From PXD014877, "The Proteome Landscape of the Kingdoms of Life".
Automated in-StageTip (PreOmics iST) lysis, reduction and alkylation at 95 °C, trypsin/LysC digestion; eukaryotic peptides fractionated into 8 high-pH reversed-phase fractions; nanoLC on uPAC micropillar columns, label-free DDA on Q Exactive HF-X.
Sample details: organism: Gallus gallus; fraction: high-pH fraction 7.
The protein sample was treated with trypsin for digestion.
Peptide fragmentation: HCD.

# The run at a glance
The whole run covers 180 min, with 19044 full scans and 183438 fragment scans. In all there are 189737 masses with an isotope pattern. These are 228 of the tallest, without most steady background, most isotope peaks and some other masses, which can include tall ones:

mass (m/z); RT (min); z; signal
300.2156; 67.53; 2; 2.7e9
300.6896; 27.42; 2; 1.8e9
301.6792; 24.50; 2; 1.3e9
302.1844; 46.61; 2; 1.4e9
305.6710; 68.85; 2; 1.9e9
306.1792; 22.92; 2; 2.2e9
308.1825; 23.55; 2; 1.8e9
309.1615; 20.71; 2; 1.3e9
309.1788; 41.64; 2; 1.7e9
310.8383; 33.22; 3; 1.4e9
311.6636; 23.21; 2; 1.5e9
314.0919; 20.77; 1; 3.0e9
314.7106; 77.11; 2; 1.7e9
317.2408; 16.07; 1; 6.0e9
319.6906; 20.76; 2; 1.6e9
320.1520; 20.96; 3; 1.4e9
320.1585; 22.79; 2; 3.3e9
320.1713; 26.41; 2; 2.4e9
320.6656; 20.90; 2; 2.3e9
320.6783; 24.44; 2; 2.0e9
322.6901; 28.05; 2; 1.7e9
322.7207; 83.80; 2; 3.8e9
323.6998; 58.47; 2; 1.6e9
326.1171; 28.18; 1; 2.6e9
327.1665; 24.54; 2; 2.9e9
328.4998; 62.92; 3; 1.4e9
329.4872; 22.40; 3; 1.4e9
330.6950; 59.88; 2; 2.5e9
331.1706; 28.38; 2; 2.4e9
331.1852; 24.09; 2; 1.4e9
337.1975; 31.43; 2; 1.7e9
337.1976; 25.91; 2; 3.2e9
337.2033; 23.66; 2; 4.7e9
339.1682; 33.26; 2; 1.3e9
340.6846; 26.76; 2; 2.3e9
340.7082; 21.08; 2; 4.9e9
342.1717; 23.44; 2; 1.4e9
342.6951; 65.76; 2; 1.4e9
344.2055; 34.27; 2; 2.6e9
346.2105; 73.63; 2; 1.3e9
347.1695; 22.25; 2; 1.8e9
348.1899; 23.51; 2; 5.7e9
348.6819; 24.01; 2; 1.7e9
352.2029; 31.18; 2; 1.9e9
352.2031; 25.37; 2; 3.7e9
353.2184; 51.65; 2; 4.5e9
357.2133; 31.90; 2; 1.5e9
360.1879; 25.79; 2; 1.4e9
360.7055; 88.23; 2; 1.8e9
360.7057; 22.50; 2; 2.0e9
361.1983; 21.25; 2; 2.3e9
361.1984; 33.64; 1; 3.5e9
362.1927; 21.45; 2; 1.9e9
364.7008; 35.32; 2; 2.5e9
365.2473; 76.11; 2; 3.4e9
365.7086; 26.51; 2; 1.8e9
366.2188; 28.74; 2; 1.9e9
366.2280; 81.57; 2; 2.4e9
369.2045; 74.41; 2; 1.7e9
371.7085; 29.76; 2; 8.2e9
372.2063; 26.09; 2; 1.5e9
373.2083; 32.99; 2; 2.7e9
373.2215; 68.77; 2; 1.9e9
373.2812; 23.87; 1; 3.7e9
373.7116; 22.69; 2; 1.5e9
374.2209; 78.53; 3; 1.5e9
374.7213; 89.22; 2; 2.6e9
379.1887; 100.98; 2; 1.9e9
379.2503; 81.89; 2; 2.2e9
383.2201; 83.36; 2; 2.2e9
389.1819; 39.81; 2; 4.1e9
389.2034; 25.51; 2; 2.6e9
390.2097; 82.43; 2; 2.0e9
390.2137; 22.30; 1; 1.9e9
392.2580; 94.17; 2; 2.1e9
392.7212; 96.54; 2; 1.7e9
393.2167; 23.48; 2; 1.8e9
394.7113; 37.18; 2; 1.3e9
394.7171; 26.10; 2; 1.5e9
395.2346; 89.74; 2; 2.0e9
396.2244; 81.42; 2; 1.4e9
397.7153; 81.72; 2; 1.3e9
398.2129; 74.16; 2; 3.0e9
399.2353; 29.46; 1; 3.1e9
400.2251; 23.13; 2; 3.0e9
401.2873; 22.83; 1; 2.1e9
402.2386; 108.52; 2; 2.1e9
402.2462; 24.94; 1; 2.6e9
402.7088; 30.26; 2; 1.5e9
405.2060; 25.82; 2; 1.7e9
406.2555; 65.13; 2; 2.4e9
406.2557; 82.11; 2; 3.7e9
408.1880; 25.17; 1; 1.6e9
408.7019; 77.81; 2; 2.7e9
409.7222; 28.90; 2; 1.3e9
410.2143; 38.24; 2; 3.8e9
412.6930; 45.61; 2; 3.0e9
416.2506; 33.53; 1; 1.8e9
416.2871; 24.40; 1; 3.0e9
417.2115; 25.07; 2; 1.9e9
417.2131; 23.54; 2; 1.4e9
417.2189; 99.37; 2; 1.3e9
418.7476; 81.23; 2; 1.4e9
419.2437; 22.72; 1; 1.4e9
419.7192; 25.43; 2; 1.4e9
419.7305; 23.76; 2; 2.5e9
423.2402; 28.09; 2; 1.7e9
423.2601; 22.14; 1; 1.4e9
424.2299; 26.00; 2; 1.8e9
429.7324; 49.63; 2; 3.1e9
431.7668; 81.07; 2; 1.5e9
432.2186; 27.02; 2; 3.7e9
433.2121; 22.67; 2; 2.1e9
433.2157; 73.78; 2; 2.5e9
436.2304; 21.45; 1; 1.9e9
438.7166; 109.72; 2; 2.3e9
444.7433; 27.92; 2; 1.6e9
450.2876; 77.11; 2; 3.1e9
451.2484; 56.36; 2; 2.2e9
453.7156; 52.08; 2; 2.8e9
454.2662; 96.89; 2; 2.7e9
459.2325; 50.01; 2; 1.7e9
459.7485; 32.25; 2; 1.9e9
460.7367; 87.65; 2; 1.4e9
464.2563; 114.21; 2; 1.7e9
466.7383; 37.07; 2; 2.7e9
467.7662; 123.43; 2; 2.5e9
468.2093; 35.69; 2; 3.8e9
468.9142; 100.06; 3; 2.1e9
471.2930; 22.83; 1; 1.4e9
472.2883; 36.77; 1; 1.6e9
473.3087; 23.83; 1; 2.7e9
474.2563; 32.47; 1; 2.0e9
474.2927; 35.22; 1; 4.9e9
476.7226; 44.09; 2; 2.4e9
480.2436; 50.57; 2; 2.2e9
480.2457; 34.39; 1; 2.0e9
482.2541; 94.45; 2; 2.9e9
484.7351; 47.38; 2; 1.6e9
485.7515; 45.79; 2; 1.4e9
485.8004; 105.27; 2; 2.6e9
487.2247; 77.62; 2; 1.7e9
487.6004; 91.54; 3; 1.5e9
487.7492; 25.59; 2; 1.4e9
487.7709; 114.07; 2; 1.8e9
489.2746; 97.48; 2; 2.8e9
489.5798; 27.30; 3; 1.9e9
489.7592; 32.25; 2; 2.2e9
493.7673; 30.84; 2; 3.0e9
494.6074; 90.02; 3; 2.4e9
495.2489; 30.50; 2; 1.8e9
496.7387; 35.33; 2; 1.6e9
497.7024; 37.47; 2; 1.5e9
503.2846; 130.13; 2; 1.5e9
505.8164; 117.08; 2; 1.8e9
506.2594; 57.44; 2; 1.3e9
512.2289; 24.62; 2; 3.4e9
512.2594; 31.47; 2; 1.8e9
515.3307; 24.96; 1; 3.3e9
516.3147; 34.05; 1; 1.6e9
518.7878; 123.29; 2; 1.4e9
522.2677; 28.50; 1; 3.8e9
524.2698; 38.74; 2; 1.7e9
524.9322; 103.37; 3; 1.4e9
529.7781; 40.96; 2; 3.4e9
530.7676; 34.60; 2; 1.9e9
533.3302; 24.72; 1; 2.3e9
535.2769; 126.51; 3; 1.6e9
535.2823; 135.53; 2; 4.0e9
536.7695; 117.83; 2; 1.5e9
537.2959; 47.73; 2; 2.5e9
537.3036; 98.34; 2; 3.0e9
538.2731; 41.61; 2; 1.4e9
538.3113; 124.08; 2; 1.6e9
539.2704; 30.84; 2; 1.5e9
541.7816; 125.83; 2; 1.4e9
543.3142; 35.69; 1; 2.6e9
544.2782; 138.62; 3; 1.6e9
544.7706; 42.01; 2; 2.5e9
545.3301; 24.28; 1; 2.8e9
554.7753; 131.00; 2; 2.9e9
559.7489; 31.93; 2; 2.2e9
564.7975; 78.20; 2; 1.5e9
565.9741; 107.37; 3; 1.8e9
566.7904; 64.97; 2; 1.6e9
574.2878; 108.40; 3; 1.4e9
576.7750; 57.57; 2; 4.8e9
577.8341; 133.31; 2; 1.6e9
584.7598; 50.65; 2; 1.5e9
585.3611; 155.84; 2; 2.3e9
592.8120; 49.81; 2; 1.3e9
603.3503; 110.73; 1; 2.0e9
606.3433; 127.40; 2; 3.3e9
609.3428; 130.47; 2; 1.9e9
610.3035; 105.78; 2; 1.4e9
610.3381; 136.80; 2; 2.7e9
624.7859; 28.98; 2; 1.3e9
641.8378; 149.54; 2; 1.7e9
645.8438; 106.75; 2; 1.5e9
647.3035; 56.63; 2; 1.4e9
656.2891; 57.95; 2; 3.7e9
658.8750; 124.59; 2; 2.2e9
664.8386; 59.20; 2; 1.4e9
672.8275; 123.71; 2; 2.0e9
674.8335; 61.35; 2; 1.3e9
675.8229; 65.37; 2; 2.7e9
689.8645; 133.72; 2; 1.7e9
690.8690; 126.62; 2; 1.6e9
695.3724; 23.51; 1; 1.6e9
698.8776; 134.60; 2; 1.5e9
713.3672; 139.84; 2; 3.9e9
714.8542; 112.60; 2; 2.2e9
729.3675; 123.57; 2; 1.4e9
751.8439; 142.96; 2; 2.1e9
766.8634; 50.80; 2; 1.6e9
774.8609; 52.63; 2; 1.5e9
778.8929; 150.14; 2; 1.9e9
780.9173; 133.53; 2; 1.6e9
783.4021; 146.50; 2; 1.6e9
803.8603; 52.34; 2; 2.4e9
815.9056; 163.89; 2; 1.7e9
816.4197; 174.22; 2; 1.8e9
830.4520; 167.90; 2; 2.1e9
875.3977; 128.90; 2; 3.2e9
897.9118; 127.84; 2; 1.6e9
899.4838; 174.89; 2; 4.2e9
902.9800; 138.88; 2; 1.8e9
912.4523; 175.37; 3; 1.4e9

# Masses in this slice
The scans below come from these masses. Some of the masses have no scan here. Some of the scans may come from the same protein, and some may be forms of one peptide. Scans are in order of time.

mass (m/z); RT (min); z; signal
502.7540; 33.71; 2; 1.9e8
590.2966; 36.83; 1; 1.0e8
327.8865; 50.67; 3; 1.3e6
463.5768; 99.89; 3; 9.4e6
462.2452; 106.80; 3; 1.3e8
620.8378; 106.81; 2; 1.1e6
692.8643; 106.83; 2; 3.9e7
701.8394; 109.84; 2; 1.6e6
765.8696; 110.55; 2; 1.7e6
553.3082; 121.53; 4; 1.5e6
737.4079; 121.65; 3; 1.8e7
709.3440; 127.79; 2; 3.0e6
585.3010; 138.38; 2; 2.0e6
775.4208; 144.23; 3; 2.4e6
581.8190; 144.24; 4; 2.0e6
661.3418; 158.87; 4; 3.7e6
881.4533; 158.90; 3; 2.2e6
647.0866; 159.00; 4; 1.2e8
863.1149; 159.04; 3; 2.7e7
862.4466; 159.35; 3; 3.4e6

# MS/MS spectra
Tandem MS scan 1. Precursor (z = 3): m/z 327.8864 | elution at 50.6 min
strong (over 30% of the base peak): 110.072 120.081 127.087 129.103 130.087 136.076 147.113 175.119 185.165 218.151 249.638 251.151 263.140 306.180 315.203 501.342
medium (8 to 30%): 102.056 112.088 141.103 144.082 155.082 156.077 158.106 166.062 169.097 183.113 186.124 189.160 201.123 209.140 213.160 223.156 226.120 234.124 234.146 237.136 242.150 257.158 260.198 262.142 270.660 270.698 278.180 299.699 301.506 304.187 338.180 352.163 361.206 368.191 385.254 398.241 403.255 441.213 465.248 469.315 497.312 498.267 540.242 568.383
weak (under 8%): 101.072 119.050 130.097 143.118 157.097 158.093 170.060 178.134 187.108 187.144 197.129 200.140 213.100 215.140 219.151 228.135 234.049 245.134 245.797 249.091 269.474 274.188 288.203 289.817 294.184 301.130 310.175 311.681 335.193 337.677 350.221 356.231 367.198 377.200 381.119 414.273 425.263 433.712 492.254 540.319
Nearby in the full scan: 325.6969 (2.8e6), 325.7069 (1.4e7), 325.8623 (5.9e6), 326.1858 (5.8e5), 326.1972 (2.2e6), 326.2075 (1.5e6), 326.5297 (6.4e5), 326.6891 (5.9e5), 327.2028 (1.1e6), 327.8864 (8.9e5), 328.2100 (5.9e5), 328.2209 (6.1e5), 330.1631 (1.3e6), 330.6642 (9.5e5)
Explained peaks:
147.113,y1+
129.103,y1-H2O+
130.087,y1-NH3+
315.203,y3+
185.165,a2+
218.151,y2+
469.315,b4+
568.383,b5+
385.254,y7++
158.106,y3++
201.123,y2-NH3+
213.160,b2+
414.273,y4+
200.140,y2-H2O+
356.231,internal-K(cam)AV
Possible identities: {"VIK(cam)AVVPAK": "70%"}
From: S-adenosylmethionine synthase (MAT1A, E1C735) (or a close relative), if the peptide is right

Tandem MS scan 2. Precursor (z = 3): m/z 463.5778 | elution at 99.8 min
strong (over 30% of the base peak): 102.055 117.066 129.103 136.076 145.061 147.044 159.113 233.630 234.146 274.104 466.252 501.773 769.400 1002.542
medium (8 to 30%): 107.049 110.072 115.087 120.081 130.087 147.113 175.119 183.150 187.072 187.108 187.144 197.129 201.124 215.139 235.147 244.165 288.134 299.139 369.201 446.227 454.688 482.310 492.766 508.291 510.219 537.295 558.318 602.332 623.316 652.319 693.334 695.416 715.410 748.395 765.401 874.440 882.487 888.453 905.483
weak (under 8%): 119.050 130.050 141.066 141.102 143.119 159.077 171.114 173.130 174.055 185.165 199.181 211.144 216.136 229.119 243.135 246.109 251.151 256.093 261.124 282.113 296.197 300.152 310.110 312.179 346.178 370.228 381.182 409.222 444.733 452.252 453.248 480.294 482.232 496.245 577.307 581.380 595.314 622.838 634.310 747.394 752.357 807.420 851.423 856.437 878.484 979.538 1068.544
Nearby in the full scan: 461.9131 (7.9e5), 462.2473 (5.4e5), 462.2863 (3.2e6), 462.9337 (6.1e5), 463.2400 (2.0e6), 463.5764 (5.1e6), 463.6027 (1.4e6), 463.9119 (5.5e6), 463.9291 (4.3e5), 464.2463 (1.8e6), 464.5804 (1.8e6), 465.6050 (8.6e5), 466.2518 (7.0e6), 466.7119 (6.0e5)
Explained peaks:
501.773,y8++
234.146,y2+
769.400,b7-H2O+
145.061,b2+
274.104,b3+
117.066,a2+
1002.542,y8+
129.103,y1-H2O+
102.055,imm(E)
715.410,y6+
905.483,y7+
147.113,y1+
558.318,y9++
130.087,y1-NH3+
888.453,y7-NH3+
492.766,y8-H2O++
602.332,y5+
446.227,y4+
246.109,a3+
216.136,y2-H2O+
256.093,b3-H2O+
444.733,y7-NH3++
622.838,y10++
453.248,y7++
Possible identities: {"SGELPW(kyn)LRPDSK": "90%"}
From: S-adenosylmethionine synthase (MAT1A, E1C735)

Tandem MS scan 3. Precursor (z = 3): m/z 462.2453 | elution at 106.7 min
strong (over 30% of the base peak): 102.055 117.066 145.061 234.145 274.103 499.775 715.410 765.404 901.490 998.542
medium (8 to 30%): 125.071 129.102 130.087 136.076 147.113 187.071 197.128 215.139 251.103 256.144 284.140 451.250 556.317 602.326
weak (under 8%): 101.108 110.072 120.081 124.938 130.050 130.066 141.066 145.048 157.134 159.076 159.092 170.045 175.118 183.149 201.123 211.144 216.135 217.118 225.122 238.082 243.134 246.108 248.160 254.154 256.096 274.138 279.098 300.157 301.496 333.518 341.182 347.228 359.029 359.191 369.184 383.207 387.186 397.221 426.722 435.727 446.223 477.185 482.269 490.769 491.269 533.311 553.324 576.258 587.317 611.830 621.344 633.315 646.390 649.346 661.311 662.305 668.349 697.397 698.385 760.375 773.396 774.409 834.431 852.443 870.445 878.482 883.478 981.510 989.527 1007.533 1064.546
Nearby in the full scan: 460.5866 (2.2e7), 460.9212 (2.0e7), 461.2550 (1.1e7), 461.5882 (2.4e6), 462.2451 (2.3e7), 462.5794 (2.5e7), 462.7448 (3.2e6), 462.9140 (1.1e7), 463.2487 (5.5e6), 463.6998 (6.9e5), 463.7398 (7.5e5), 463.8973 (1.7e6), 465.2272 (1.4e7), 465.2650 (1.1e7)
Against scan 2, this peptide measures about 4.00 Da lighter. Shared peaks include that scan's b2+, b3+, y1+, y2+, y4+, y5+ and y6+. Shifted by that mass, divided by the ion's charge: that scan's y7+ to 901.490, y7++ to 451.250, y8+ to 998.542, y8++ to 499.775, y9++ to 556.317.
Explained peaks:
499.775,y8++
234.145,y2+
145.061,b2+
765.404,internal-PWLRPD
274.103,b3+
998.542,y8+
901.490,y7+
117.066,a2+
715.410,y6+
102.055,imm(E)
187.071,internal-GE
129.102,y1-H2O+
215.139,internal-EL-CO
284.140,internal-PW
256.144,internal-PW-CO
556.317,y9++
147.113,y1+
130.087,y1-NH3+
602.326,y5+
451.250,y7++
159.092,imm(W)
491.269,y8-H2O++ isotope
216.135,y2-H2O+
243.134,internal-EL
490.769,y8-H2O++
159.076,internal-GE-CO
446.223,y4+
649.346,y11++
256.096,b3-H2O+
553.324,internal-PWLR
246.108,a3+
183.149,internal-LP-CO
300.157,internal-GEL
883.478,y7-H2O+
482.269,internal-LRPD
211.144,internal-LP
697.397,y6-H2O+
611.830,y10-H2O++
397.221,internal-LPW
217.118,y2-NH3+
981.510,y8-NH3+
225.122,internal-EL-H2O
359.191,a4+
101.108,imm(K)
698.385,y6-NH3+
387.186,b4+
Possible identities: {"SGELPWLRPDSK": "95%"}
From: S-adenosylmethionine synthase (MAT1A, E1C735)

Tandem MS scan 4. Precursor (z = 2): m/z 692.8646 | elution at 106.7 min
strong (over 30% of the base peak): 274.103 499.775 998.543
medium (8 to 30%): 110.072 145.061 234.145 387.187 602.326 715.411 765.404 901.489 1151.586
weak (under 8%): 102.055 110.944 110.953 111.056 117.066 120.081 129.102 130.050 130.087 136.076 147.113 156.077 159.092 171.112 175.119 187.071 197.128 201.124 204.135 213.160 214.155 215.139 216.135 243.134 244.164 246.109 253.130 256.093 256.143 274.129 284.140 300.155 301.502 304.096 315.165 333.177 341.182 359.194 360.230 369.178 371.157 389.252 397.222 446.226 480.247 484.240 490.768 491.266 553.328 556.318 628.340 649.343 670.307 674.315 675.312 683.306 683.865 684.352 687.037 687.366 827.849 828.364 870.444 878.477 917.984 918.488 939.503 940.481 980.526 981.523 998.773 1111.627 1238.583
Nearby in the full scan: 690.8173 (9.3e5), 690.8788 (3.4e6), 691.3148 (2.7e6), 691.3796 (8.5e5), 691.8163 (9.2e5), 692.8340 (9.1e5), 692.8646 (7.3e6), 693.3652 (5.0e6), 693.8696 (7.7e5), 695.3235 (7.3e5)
Same neutral mass as scan 3, in a different charge state and at about the same time. Recurring here: that scan's y4+, y5+, y6+, y7+, y8+, y8++, y9++ and y11++.
Explained peaks:
998.543,y8+
274.103,b3+
499.775,y8++
234.145,y2+
145.061,b2+
1151.586,b10+
765.404,internal-PWLRPD
901.489,y7+
715.411,y6+
387.187,b4+
602.326,y5+
556.318,y9++
102.055,imm(E)
243.134,internal-EL
129.102,y1-H2O+
147.113,y1+
446.226,y4+
1111.627,y9+
939.503,b8+
981.523,y8-NH3+
246.109,a3+
359.194,a4+
491.266,y8-NH3++
980.526,y8-H2O+
187.071,internal-GE
284.140,internal-PW
553.328,internal-PWLR
256.143,internal-PW-CO
369.178,b4-H2O+
130.087,y1-NH3+
683.865,prec-H2O++
300.155,internal-GEL
215.139,internal-EL-CO
216.135,y2-H2O+
117.066,a2+
256.093,b3-H2O+
159.092,imm(W)
684.352,prec-NH3++
397.222,internal-LPW
649.343,y11++
484.240,b5+
490.768,y8-H2O++
Possible identities: {"SGELPWLRPDSK": "98%"}
From: S-adenosylmethionine synthase (MAT1A, E1C735)

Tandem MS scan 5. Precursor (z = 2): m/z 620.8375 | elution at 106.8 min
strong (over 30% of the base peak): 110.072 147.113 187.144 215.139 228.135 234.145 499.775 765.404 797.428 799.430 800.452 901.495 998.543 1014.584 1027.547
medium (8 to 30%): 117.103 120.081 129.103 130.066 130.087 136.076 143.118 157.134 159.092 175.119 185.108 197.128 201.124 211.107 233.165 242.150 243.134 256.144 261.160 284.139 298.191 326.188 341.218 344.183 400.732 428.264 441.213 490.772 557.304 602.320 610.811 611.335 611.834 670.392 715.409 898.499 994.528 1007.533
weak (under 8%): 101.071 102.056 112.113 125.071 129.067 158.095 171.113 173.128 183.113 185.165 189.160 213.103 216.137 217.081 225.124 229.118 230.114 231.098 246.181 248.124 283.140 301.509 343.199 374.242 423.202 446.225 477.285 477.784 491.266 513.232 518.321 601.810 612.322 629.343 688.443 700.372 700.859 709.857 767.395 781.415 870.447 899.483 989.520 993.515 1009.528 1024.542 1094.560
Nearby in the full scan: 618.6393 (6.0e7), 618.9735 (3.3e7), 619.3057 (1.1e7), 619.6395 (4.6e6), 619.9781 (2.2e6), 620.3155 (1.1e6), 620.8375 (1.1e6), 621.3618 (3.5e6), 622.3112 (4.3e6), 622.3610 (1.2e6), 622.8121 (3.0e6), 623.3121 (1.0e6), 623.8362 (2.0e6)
Relative to scan 3, this peptide measures about 144.05 Da lighter. The two peak together, so the shorter may have broken off the longer in the ion source. Recurring here: scan 3's y1+, y2+, y4+, y5+, y6+, y7+, y8+ and y8++. Moved by the same mass: that scan's b4+ to 243.134 (b2+ here).
Explained peaks:
499.775,y8++
215.139,a2+
998.543,y8+
901.495,y7+
234.145,y2+
147.113,y1+
765.404,internal-PWLRPD
129.103,y1-H2O+
715.409,y6+
130.087,y1-NH3+
243.134,b2+
159.092,imm(W)
611.834,prec-H2O++
1007.533,b8+
602.320,y5+
490.772,y8-H2O++
491.266,y8-NH3++
612.322,prec-NH3++
216.137,y2-H2O+
102.056,a1+
989.520,b8-H2O+
225.124,b2-H2O+
446.225,y4+
1094.560,b9+
Possible identities: {"ELPWLRPDSK": "99%"}
From: S-adenosylmethionine synthase (MAT1A, E1C735)

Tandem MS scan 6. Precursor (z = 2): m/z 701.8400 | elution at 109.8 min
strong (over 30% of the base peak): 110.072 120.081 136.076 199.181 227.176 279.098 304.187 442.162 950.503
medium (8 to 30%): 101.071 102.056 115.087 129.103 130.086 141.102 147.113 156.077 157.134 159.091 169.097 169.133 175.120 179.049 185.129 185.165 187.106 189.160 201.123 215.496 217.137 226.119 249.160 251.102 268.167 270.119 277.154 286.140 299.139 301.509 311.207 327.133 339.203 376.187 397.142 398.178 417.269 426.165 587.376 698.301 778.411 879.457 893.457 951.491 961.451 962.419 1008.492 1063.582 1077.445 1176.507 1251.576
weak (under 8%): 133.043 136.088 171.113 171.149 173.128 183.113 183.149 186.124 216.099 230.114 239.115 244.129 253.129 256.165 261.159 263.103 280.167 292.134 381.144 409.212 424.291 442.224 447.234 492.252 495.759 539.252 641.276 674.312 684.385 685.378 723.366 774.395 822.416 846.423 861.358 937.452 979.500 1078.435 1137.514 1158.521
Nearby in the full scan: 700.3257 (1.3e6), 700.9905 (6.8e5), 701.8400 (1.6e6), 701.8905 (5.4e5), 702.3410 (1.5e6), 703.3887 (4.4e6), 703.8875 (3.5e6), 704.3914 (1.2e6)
Explained peaks:
136.076,imm(Y)
199.181,a2+
110.072,imm(H)
227.176,b2+
1176.507,y12+
1077.445,y11+
698.301,y8+
962.419,y10+
270.119,y3+
159.091,imm(W)
398.178,y5+
861.358,y9+
641.276,y7+
Possible identities: {"IIVDTYGGWGAHGG": "95%"}
From: S-adenosylmethionine synthase (MAT1A, E1C735) (or a close relative)

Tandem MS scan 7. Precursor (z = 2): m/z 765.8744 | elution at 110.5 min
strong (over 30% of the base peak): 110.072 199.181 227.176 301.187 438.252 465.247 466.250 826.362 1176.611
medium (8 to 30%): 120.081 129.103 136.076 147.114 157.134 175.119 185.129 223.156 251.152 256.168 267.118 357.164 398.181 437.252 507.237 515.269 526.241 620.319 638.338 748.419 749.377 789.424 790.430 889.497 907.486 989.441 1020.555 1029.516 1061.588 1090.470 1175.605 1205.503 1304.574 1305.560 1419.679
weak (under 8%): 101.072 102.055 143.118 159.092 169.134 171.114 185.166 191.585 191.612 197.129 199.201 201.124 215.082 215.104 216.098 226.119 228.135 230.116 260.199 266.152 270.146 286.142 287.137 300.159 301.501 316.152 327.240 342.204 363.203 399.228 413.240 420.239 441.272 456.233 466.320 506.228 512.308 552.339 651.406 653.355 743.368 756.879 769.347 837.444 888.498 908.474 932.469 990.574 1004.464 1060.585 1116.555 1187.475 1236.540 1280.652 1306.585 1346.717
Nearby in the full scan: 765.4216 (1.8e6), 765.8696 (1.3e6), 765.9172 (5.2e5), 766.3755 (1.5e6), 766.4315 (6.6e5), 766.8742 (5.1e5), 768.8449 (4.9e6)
Relative to scan 6, the neutral mass is about 128.07 Da heavier. Recurring here: that scan's b2+. Moved by the same mass: scan 6's y3+ to 398.181 (y5+ here), y5+ to 526.241 (y7+ here), y7+ to 769.347 (y9+ here), y8+ to 826.362 (y10+ here), y9+ to 989.441 (y11+ here).
Explained peaks:
199.181,a2+
110.072,imm(H)
227.176,b2+
826.362,y10+
1205.503,y13+
1304.574,y14+
136.076,imm(Y)
1090.470,y12+
398.181,y5+
526.241,y7+
989.441,y11+
769.347,y9+
316.152,internal-VDT
159.092,imm(W)
756.879,prec-H2O++
441.272,b4+
1187.475,y13-H2O+
Possible identities: {"IIVDTYGGWGAHGGGA": "99%"}
From: S-adenosylmethionine synthase (MAT1A, E1C735) (or a close relative)

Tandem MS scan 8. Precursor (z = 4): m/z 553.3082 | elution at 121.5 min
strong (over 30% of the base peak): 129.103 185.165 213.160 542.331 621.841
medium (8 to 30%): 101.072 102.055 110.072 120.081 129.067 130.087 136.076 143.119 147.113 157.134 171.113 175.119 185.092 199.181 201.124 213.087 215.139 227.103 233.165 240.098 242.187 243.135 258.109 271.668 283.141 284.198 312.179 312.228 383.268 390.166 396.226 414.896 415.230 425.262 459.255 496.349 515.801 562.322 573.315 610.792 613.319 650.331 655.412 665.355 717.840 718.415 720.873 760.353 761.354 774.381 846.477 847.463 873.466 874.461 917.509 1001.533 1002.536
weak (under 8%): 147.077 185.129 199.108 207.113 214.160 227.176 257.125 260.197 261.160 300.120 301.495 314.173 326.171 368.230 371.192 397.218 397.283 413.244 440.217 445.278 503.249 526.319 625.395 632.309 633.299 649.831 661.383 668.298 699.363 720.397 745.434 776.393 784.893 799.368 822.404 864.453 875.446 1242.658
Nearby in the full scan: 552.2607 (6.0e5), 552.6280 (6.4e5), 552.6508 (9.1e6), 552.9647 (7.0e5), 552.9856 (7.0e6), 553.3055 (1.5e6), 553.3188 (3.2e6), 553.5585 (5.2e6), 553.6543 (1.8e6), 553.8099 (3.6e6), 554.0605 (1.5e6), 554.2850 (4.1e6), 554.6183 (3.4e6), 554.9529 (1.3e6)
Explained peaks:
621.841,y11++
185.165,a2+
213.160,b2+
101.072,imm(Q)
917.509,y8+
718.415,y6+
175.119,y1+
562.322,y4+
665.355,y12++
415.230,y7-NH3++
459.255,y8++
515.801,y9++
414.896,y11+++
846.477,y7+
284.198,internal-LVA
110.072,imm(H)
102.055,imm(E)
312.179,y2+
720.873,y13-NH3++
425.262,y3+
383.268,b4+
573.315,y10++
312.228,b3+
496.349,b5+
613.319,y11-NH3++
300.120,internal-SPD
326.171,internal-PDI
784.893,y14-NH3++
625.395,b6+
397.283,internal-LVAL
371.192,internal-LEQ
314.173,internal-ALE
257.125,internal-AQG
661.383,y5+
Possible identities: {"VLVALEQQSPDIAQGVHLHR": "99%"}
From: S-adenosylmethionine synthase (MAT1A, E1C735)

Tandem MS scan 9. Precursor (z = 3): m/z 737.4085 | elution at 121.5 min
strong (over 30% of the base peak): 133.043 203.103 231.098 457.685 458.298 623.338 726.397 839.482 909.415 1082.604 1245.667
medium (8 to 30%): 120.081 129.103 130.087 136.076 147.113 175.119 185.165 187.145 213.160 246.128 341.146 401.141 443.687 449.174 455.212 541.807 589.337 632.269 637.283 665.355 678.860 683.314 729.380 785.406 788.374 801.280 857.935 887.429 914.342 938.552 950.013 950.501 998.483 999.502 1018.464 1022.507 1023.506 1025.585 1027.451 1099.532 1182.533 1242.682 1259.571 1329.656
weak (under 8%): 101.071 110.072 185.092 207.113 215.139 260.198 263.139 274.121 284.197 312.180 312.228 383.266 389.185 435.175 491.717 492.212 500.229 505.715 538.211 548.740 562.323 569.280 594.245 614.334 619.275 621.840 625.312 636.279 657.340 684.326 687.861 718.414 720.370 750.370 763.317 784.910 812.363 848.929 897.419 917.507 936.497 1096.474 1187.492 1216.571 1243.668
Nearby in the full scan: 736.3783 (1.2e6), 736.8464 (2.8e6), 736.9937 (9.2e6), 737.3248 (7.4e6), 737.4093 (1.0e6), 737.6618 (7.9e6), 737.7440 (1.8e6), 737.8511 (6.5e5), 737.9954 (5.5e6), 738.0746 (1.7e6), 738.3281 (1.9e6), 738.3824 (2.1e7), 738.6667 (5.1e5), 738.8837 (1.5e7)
The same neutral mass as scan 8, at another charge and at about the same time. Recurring here: that scan's b4+, y1+, y2+, y4+, y6+, y8+, y11++ and y12++.
Explained peaks:
213.160,b2+
729.380,y13++
185.165,a2+
857.935,y15++
1242.682,y11+
950.013,b18++
175.119,y1+
665.355,y12++
383.266,b4+
312.228,b3+
917.507,y8+
718.414,y6+
621.840,y11++
101.071,imm(Q)
312.180,y2+
110.072,imm(H)
562.323,y4+
848.929,y15-H2O++
Possible identities: {"VLVALEQQSPDIAQGVHLHR": "90%"}
From: S-adenosylmethionine synthase (MAT1A, E1C735)

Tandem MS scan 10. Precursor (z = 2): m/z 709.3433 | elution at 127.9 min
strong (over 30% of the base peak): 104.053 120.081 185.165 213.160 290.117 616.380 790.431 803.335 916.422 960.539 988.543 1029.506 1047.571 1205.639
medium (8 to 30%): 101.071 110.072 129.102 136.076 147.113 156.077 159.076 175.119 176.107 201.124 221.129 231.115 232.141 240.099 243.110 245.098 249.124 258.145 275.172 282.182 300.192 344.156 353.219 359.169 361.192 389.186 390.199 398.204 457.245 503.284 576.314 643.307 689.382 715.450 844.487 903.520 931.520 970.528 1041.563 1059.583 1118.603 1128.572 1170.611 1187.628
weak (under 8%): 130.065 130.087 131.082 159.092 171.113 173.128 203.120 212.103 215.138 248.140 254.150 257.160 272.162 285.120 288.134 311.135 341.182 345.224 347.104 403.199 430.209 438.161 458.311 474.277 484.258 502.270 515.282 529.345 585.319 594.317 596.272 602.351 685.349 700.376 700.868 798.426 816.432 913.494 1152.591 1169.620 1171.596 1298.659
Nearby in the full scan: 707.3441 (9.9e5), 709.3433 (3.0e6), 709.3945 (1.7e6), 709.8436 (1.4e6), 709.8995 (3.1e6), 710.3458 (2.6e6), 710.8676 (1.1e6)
Explained peaks:
290.117,b3+
916.422,y8+
1029.506,y9+
104.053,imm(M)
803.335,y7+
156.077,y1+
643.307,y6+
159.076,b2+
389.186,b4+
110.072,imm(H)
344.156,y3+
457.245,y4+
1128.572,y10+
361.192,a4+
243.110,y2+
502.270,b5+
131.082,a2+
484.258,b5-H2O+
347.104,internal-C(cam)GE
474.277,a5+
Possible identities: {"TGMVLLC(cam)GEITSH": "99%"}
From: S-adenosylmethionine synthase (MAT1A, E1C735)

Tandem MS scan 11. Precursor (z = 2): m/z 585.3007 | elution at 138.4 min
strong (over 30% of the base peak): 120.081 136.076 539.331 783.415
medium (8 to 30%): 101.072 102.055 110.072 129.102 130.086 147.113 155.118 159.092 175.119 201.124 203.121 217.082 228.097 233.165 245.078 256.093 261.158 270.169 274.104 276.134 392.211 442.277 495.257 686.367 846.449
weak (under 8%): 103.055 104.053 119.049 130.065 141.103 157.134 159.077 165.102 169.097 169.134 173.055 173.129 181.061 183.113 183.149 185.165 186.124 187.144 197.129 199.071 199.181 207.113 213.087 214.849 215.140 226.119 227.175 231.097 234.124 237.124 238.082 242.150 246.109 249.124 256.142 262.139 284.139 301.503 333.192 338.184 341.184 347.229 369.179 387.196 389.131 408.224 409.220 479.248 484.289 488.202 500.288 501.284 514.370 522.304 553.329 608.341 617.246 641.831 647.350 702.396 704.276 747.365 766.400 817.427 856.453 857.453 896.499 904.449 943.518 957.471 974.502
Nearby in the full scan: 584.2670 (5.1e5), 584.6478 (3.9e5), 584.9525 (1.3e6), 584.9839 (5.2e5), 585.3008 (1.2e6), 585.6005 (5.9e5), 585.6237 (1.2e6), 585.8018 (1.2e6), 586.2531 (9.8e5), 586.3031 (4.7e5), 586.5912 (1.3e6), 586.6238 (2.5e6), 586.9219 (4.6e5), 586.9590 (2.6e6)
Against scan 3, this peptide measures about 215.13 Da lighter. The peaks in common include scan 3's b3+. Shifted by that mass, divided by the ion's charge: that scan's y4+ to 231.097 (y2+ here), y5+ to 387.196 (y3+ here), y6+ to 500.288 (y4+ here), y7+ to 686.367 (y5+ here), y8++ to 392.211 (y6++ here).
Explained peaks:
783.415,b7+
274.104,b3+
256.093,b3-H2O+
392.211,y6++
159.092,imm(W)
686.367,y5+
102.055,imm(E)
500.288,y4+
246.109,a3+
553.329,internal-PWLR
896.499,y7+
766.400,y6-NH3+
369.179,b4-H2O+
231.097,y2+
387.196,y3+
213.087,y2-H2O+
Possible identities: {"SGELPWLRPD": "99%"}
From: S-adenosylmethionine synthase (MAT1A, E1C735)

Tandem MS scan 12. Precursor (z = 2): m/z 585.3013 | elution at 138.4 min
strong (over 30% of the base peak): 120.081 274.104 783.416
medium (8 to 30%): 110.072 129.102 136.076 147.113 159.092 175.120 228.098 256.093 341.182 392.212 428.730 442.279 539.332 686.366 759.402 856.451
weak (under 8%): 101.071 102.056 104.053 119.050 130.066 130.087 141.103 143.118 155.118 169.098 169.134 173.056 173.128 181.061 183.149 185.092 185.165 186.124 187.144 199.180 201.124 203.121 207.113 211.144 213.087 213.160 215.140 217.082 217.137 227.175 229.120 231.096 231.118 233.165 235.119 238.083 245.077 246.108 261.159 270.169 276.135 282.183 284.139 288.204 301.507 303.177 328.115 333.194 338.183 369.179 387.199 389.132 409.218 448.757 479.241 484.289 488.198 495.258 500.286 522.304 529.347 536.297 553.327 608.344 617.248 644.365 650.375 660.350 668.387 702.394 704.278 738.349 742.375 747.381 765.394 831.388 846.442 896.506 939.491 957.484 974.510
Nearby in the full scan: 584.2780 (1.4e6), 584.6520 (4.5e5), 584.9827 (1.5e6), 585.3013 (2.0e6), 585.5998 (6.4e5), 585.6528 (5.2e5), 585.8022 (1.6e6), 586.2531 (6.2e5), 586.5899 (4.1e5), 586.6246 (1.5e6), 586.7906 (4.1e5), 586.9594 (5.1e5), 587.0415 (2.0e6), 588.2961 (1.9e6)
The same precursor as scan 11 and at about the same time. The peaks in common include scan 11's b3+, b7+, y2+, y3+, y4+, y5+, y6++ and y7+.
Explained peaks:
783.416,b7+
274.104,b3+
256.093,b3-H2O+
392.212,y6++
159.092,imm(W)
686.366,y5+
553.327,internal-PWLR
765.394,b7-H2O+
246.108,a3+
500.286,y4+
369.179,b4-H2O+
896.506,y7+
387.199,y3+
102.056,imm(E)
213.087,y2-H2O+
231.096,y2+
448.757,y7++
939.491,b8+
Possible identities: {"SGELPWLRPD": "99%"}
From: S-adenosylmethionine synthase (MAT1A, E1C735)

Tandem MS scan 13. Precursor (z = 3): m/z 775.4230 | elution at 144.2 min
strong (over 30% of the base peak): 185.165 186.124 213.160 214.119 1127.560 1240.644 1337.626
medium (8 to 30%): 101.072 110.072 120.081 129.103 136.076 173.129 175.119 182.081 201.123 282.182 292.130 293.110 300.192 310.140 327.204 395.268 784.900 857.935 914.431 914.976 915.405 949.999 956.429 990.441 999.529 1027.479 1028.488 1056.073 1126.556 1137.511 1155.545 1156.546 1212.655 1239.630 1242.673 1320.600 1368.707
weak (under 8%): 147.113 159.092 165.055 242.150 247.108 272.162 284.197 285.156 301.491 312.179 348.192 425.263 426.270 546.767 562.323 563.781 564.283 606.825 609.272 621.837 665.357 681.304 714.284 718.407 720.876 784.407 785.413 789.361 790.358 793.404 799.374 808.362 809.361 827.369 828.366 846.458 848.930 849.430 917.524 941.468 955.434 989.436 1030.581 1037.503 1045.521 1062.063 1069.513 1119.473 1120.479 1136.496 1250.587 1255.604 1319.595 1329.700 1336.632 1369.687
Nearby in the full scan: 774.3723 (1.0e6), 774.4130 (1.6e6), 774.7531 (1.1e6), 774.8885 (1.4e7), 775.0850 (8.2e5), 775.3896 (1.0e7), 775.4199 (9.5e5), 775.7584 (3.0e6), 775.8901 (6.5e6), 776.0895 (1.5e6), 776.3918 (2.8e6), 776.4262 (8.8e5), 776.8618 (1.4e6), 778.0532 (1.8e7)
Relative to scan 8, this peptide measures about 114.04 Da heavier. The peaks in common include that scan's y1+, y2+, y3+, y4+, y6+, y7+, y11++ and y12++. Moved by the same mass: scan 8's b2+ to 327.204 (b3+ here), b3+ to 426.270 (b4+ here).
Explained peaks:
214.119,b2+
186.124,a2+
101.072,imm(Q)
327.204,b3+
949.999,y17++
1242.673,y11+
999.529,y18++
857.935,y15++
110.072,imm(H)
784.900,y14-NH3++
175.119,y1+
1056.073,y19++
1329.700,y12+
665.357,y12++
621.837,y11++
941.468,y17-NH3++
426.270,b4+
562.323,y4+
312.179,y2+
849.430,y15-NH3++
285.156,internal-QGV
284.197,internal-LVA
784.407,y14-H2O++
718.407,y6+
720.876,y13-NH3++
793.404,y14++
846.458,y7+
1030.581,y9+
848.930,y15-H2O++
425.263,y3+
Possible identities: {"NVLVALEQQSPDIAQGVHLHR": "99%"}
From: S-adenosylmethionine synthase (MAT1A, E1C735)

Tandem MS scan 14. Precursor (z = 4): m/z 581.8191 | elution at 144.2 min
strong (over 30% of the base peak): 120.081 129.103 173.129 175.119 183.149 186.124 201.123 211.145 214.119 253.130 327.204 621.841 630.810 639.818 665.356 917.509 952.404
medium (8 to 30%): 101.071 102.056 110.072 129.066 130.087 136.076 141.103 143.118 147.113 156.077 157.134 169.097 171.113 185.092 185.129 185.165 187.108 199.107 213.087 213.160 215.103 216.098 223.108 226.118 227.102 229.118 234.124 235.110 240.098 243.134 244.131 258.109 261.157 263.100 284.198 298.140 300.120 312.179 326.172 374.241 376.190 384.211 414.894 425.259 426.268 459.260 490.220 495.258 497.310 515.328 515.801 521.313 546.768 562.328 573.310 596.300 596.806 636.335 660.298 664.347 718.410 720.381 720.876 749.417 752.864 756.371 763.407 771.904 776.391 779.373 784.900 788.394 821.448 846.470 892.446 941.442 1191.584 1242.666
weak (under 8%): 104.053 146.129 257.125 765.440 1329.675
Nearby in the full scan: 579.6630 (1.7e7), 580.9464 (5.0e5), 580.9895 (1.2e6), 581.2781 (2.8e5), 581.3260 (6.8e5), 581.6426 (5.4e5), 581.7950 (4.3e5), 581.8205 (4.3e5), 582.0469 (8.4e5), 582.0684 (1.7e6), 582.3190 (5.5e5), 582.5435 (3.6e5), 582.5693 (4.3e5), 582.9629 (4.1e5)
The same neutral mass as scan 13, in a different charge state and at about the same time. Shared peaks include that scan's y2+, y3+, y4+, y6+, y7+, y11+, y11++ and y12++.
Explained peaks:
186.124,a2+
621.841,y11++
214.119,b2+
665.356,y12++
327.204,b3+
175.119,y1+
917.509,y8+
101.071,imm(Q)
110.072,imm(H)
515.801,y9++
718.410,y6+
846.470,y7+
312.179,y2+
497.310,b5+
414.894,y11+++
562.328,y4+
720.876,y13-NH3++
102.056,imm(E)
459.260,y8++
426.268,b4+
284.198,internal-LVA
1242.666,y11+
573.310,y10++
326.172,internal-PDI
784.900,y14-NH3++
425.259,y3+
720.381,y13-H2O++
300.120,internal-SPD
257.125,internal-AQG
Possible identities: {"NVLVALEQQSPDIAQGVHLHR": "99%"}
From: S-adenosylmethionine synthase (MAT1A, E1C735)

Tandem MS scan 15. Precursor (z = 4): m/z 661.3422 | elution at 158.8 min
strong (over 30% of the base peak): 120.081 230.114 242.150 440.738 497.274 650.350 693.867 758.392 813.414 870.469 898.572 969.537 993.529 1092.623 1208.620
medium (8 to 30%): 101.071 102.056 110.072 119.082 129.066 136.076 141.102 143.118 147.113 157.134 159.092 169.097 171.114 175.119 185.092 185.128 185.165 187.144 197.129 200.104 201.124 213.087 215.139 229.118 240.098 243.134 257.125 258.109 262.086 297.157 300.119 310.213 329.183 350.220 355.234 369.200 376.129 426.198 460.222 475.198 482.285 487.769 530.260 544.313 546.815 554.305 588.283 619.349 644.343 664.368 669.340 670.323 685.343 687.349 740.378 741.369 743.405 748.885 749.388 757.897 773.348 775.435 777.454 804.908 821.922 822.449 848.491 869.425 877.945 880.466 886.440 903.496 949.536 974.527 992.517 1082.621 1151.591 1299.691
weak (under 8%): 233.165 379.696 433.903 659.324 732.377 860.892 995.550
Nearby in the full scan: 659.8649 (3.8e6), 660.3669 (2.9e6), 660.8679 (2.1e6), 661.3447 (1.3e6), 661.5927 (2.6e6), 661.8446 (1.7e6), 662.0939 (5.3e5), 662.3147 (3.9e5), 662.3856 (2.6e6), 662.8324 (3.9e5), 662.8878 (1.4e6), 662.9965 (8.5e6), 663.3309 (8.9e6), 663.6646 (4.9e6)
Explained peaks:
650.350,y11++
693.867,y12++
758.392,b7+
813.414,y14-NH3++
175.119,y1+
749.388,y13-NH3++
101.071,imm(Q)
775.435,y6+
974.527,y8+
687.349,b6+
588.283,b5+
544.313,y9++
886.440,y15++
369.200,y2+
262.086,b2+
475.198,b4+
619.349,y4+
110.072,imm(H)
102.056,imm(E)
741.369,b7-NH3+
821.922,y14++
903.496,y7+
757.897,y13++
350.220,internal-VHL
670.323,b6-NH3+
487.769,y8++
1299.691,y11+
740.378,b7-H2O+
482.285,y3+
748.885,y13-H2O++
257.125,internal-AQG
376.129,b3+
300.119,internal-SPD
669.340,b6-H2O+
433.903,y11+++
Possible identities: {"TC(cam)NVLVALEQQSPDIAQGVHLH(cam)R": "90%"}
From: S-adenosylmethionine synthase (MAT1A, E1C735)

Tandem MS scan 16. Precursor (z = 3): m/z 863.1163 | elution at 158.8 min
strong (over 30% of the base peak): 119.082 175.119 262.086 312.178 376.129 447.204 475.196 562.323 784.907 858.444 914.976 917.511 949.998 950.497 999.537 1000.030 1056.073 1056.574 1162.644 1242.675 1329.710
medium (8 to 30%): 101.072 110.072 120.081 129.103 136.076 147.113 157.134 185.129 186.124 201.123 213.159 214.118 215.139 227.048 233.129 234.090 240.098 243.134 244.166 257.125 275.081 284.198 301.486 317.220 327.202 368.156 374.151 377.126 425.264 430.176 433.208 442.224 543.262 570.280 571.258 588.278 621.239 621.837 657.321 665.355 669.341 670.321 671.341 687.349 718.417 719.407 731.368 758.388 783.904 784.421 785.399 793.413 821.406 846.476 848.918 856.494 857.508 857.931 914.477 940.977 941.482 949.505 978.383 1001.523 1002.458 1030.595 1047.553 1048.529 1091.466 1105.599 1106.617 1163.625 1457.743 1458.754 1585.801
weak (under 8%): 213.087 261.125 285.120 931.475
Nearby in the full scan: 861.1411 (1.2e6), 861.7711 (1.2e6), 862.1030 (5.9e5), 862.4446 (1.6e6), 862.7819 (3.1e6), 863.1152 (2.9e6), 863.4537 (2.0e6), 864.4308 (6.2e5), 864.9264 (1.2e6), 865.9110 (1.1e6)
Explained peaks:
950.497,y17++ isotope
1056.574,y19++ isotope
262.086,b2+
1000.030,y18++ isotope
1242.675,y11+
475.196,b4+
376.129,b3+
949.998,y17++
1056.073,y19++
175.119,y1+
999.537,y18++
1329.710,y12+
914.976,y16++ isotope
917.511,y8+
784.907,y14-NH3++
312.178,y2+
447.204,a4+
1162.644,y21++
562.323,y4+
914.477,y16++
718.417,y6+
588.278,b5+
857.931,y15++
1030.595,y9+
374.151,internal-C(cam)NV
846.476,y7+
621.837,y11++
101.072,imm(Q)
425.264,y3+
793.413,y14++
784.421,y14-H2O++
186.124,internal-NV-CO
243.134,internal-LE
215.139,internal-LE-CO
687.349,b6+
257.125,internal-QQ
848.918,y15-H2O++
1458.754,y13+ isotope
214.118,internal-NV
941.482,y17-NH3++
327.202,internal-NVL
1047.553,y19-NH3++
1105.599,y20++
670.321,b6-NH3+
570.280,b5-H2O+
110.072,imm(H)
571.258,b5-NH3+
185.129,internal-AL
1585.801,y14+
213.159,internal-VL
669.341,b6-H2O+
1457.743,y13+
234.090,a2+
940.977,y17-H2O++
665.355,y12++
758.388,b7+
157.134,internal-AL-CO
275.081,internal-C(cam)N
284.198,internal-LVA
213.087,internal-PD
Possible identities: {"TC(cam)NVLVALEQQSPDIAQGVHLHR via the M+2 peak": "99%"}
From: S-adenosylmethionine synthase (MAT1A, E1C735)

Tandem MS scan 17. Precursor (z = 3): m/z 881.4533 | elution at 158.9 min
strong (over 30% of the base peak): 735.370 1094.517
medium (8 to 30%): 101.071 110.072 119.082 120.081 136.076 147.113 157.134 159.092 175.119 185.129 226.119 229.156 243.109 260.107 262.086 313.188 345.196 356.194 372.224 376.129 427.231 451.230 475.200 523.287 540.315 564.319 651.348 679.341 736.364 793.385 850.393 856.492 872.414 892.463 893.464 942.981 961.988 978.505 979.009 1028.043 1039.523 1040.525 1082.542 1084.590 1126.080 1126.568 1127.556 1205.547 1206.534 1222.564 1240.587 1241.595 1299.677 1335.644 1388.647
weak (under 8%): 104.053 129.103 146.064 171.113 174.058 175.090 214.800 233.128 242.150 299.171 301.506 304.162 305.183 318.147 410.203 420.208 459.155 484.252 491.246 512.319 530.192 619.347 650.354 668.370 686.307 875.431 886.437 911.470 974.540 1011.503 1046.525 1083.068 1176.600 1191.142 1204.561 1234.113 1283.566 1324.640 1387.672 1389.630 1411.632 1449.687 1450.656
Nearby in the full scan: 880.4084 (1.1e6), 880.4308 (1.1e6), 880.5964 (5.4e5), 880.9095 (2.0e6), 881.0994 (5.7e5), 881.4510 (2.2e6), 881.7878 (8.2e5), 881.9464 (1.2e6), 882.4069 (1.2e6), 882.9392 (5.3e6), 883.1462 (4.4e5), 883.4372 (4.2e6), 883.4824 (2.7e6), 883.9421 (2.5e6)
Explained peaks:
175.119,y1+
979.009,y17++ isotope
262.086,b2+
1084.590,y19++
101.071,imm(Q)
978.505,y17++
475.200,b4+
376.129,b3+
1028.043,y18++
1299.677,y11+
110.072,imm(H)
942.981,y16++
886.437,y15++
974.540,y8+
650.354,y11++
619.347,y4+
1191.142,y21++
Possible identities: {"TC(cam)NVLVALEQQSPDIAQGVH(cam)LHR": "40%", "TC(cam)NVLVALEQQSPDIAQGVHLH(cam)R": "35%"}
From: S-adenosylmethionine synthase (MAT1A, E1C735), if the peptide is right

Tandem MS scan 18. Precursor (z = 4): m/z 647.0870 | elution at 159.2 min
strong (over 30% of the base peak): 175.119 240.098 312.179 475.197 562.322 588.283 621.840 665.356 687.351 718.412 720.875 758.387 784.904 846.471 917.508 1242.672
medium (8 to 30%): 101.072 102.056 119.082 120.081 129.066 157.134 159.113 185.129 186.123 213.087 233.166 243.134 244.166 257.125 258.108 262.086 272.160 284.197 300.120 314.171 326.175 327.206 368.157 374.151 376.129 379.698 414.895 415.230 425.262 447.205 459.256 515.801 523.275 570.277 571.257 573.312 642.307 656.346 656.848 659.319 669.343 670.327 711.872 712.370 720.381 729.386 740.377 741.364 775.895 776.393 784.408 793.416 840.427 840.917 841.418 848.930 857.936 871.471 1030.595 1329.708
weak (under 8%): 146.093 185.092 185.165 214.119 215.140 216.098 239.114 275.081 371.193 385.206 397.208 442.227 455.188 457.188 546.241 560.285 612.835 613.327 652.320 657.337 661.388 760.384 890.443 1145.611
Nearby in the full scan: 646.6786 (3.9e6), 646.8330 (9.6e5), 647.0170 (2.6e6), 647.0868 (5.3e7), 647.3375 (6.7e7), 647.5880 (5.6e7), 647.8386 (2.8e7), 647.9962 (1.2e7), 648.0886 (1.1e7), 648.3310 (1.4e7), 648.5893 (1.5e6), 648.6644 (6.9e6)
Relative to scan 15, the neutral mass is about 57.02 Da lighter. The peaks in common include that scan's b2+, b3+, b4+, b5+, b6+, b7+ and y1+. Shifted by that mass: scan 15's y2+ to 312.179, y3+ to 425.262, y4+ to 562.322, y6+ to 718.412, y7+ to 846.471.
Explained peaks:
621.840,y11++
665.356,y12++
784.904,y14-NH3++
720.875,y13-NH3++
917.508,y8+
758.387,b7+
718.412,y6+
562.322,y4+
240.098,internal-EQ-H2O
475.197,b4+
687.351,b6+
175.119,y1+
588.283,b5+
1242.672,y11+
312.179,y2+
846.471,y7+
262.086,b2+
213.087,internal-PD
784.408,y14-H2O++
101.072,imm(Q)
425.262,y3+
376.129,b3+
515.801,y9++
459.256,y8++
185.129,internal-AL
720.381,y13-H2O++
102.056,imm(E)
257.125,internal-QQ
415.230,y7-NH3++
848.930,y15-H2O++
414.895,y11+++
741.364,b7-NH3+
729.386,y13++
243.134,internal-LE
1030.595,y9+
157.134,internal-AL-CO
300.120,internal-SPD
573.312,y10++
670.327,b6-NH3+
740.377,b7-H2O+
857.936,y15++
571.257,b5-NH3+
258.108,internal-EQ
793.416,y14++
871.471,b8+
570.277,b5-H2O+
374.151,internal-C(cam)NV
656.848,y12-NH3++
284.197,internal-LVA
447.205,a4+
1329.708,y12+
669.343,b6-H2O+
186.123,internal-NV-CO
314.171,internal-ALE
327.206,internal-NVL
656.346,y12-H2O++
613.327,y11-NH3++
216.098,internal-QS
215.140,internal-LE-CO
397.208,internal-PDIA
442.227,internal-ALEQ
371.193,internal-LEQ
661.388,y5+
457.188,b4-H2O+
1145.611,y10+
612.835,y11-H2O++
185.092,internal-SP
275.081,internal-C(cam)N
560.285,a5+
214.119,internal-NV
Possible identities: {"TC(cam)NVLVALEQQSPDIAQGVHLHR": "99%"}
From: S-adenosylmethionine synthase (MAT1A, E1C735)

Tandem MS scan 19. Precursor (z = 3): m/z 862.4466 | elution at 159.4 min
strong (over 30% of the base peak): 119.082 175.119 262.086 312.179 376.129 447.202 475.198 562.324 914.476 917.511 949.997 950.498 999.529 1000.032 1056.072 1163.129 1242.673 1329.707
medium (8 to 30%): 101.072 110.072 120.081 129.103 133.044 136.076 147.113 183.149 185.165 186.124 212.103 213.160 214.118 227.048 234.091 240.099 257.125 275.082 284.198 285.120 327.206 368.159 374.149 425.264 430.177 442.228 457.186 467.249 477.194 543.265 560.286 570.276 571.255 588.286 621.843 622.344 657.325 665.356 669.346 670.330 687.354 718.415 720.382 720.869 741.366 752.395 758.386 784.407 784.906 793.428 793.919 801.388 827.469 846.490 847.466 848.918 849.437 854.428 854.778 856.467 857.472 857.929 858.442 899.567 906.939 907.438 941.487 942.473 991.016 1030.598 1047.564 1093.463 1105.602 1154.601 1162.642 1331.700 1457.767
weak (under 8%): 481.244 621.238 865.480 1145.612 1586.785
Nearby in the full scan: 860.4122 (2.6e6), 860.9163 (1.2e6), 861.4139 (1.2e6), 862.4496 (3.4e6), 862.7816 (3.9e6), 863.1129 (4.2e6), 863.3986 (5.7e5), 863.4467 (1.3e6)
Same neutral mass as scan 18, in a different charge state and at about the same time. Shared peaks include scan 18's y9+, y10+, y11+, y11++, y12+, y12++, y14++ and y15++.
Explained peaks:
1000.032,y18++ isotope
262.086,b2+
950.498,y17++ isotope
1242.673,y11+
475.198,b4+
949.997,y17++
376.129,b3+
1056.072,y19++
999.529,y18++
175.119,y1+
1329.707,y12+
562.324,y4+
447.202,a4+
917.511,y8+
914.476,y16++
312.179,y2+
718.415,y6+
1030.598,y9+
784.906,y14-NH3++
857.929,y15++
941.487,y17-NH3++
588.286,b5+
425.264,y3+
1162.642,y21++
687.354,b6+
665.356,y12++
234.091,a2+
374.149,internal-C(cam)NV
327.206,internal-NVL
1457.767,y13+
793.428,y14++
257.125,internal-QQ
622.344,y11++ isotope
101.072,imm(Q)
570.276,b5-H2O+
849.437,y15-NH3++
275.082,internal-C(cam)N
571.255,b5-NH3+
284.198,internal-LVA
1105.602,y20++
621.843,y11++
186.124,internal-NV-CO
214.118,internal-NV
720.869,y13-NH3++
848.918,y15-H2O++
670.330,b6-NH3+
1047.564,y19-NH3++
560.286,a5+
110.072,imm(H)
457.186,b4-H2O+
133.044,imm(C(cam))
669.346,b6-H2O+
784.407,y14-H2O++
758.386,b7+
741.366,b7-NH3+
442.228,internal-ALEQ
185.165,internal-VL-CO
213.160,internal-VL
991.016,y18-NH3++
720.382,y13-H2O++
1145.612,y10+
Possible identities: {"TC(cam)NVLVALEQQSPDIAQGVHLHR": "99%"}
From: S-adenosylmethionine synthase (MAT1A, E1C735)

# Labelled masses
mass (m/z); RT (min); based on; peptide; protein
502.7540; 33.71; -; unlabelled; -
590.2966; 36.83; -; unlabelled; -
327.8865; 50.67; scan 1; VIK(cam)AVVPAK (uncertain); MAT1A (or a close relative), if the peptide is right
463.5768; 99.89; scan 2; SGELPW(kyn)LRPDSK; MAT1A
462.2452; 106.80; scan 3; SGELPWLRPDSK; MAT1A
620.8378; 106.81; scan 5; ELPWLRPDSK; MAT1A
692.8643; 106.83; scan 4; SGELPWLRPDSK; MAT1A
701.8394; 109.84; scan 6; IIVDTYGGWGAHGG; MAT1A (or a close relative)
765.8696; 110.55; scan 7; IIVDTYGGWGAHGGGA; MAT1A (or a close relative)
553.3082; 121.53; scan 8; VLVALEQQSPDIAQGVHLHR; MAT1A
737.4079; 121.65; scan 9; VLVALEQQSPDIAQGVHLHR; MAT1A
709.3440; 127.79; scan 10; TGMVLLC(cam)GEITSH; MAT1A
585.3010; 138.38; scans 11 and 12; SGELPWLRPD; MAT1A
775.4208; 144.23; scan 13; NVLVALEQQSPDIAQGVHLHR; MAT1A
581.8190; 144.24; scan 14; NVLVALEQQSPDIAQGVHLHR; MAT1A
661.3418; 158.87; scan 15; TC(cam)NVLVALEQQSPDIAQGVHLH(cam)R; MAT1A
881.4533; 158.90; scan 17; TC(cam)NVLVALEQQSPDIAQGVH(cam)LHR (only a guess); MAT1A, if the peptide is right
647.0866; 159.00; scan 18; TC(cam)NVLVALEQQSPDIAQGVHLHR; MAT1A
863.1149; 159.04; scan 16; TC(cam)NVLVALEQQSPDIAQGVHLHR via the M+2 peak; MAT1A
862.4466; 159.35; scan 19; TC(cam)NVLVALEQQSPDIAQGVHLHR; MAT1A

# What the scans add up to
- Scans 2, 3, 4, 5, 6, 7, 8, 9, 10, 11, 12, 13, 14, 15, 16, 18 and 19: 9 peptides of S-adenosylmethionine synthase (MAT1A, E1C735). These scans cover residues 63-75, 104-126, 171-182 and 267-282 of its 396 residues. 2 of the peptides could also come from a close relative. Scans 1 and 17 may belong here too.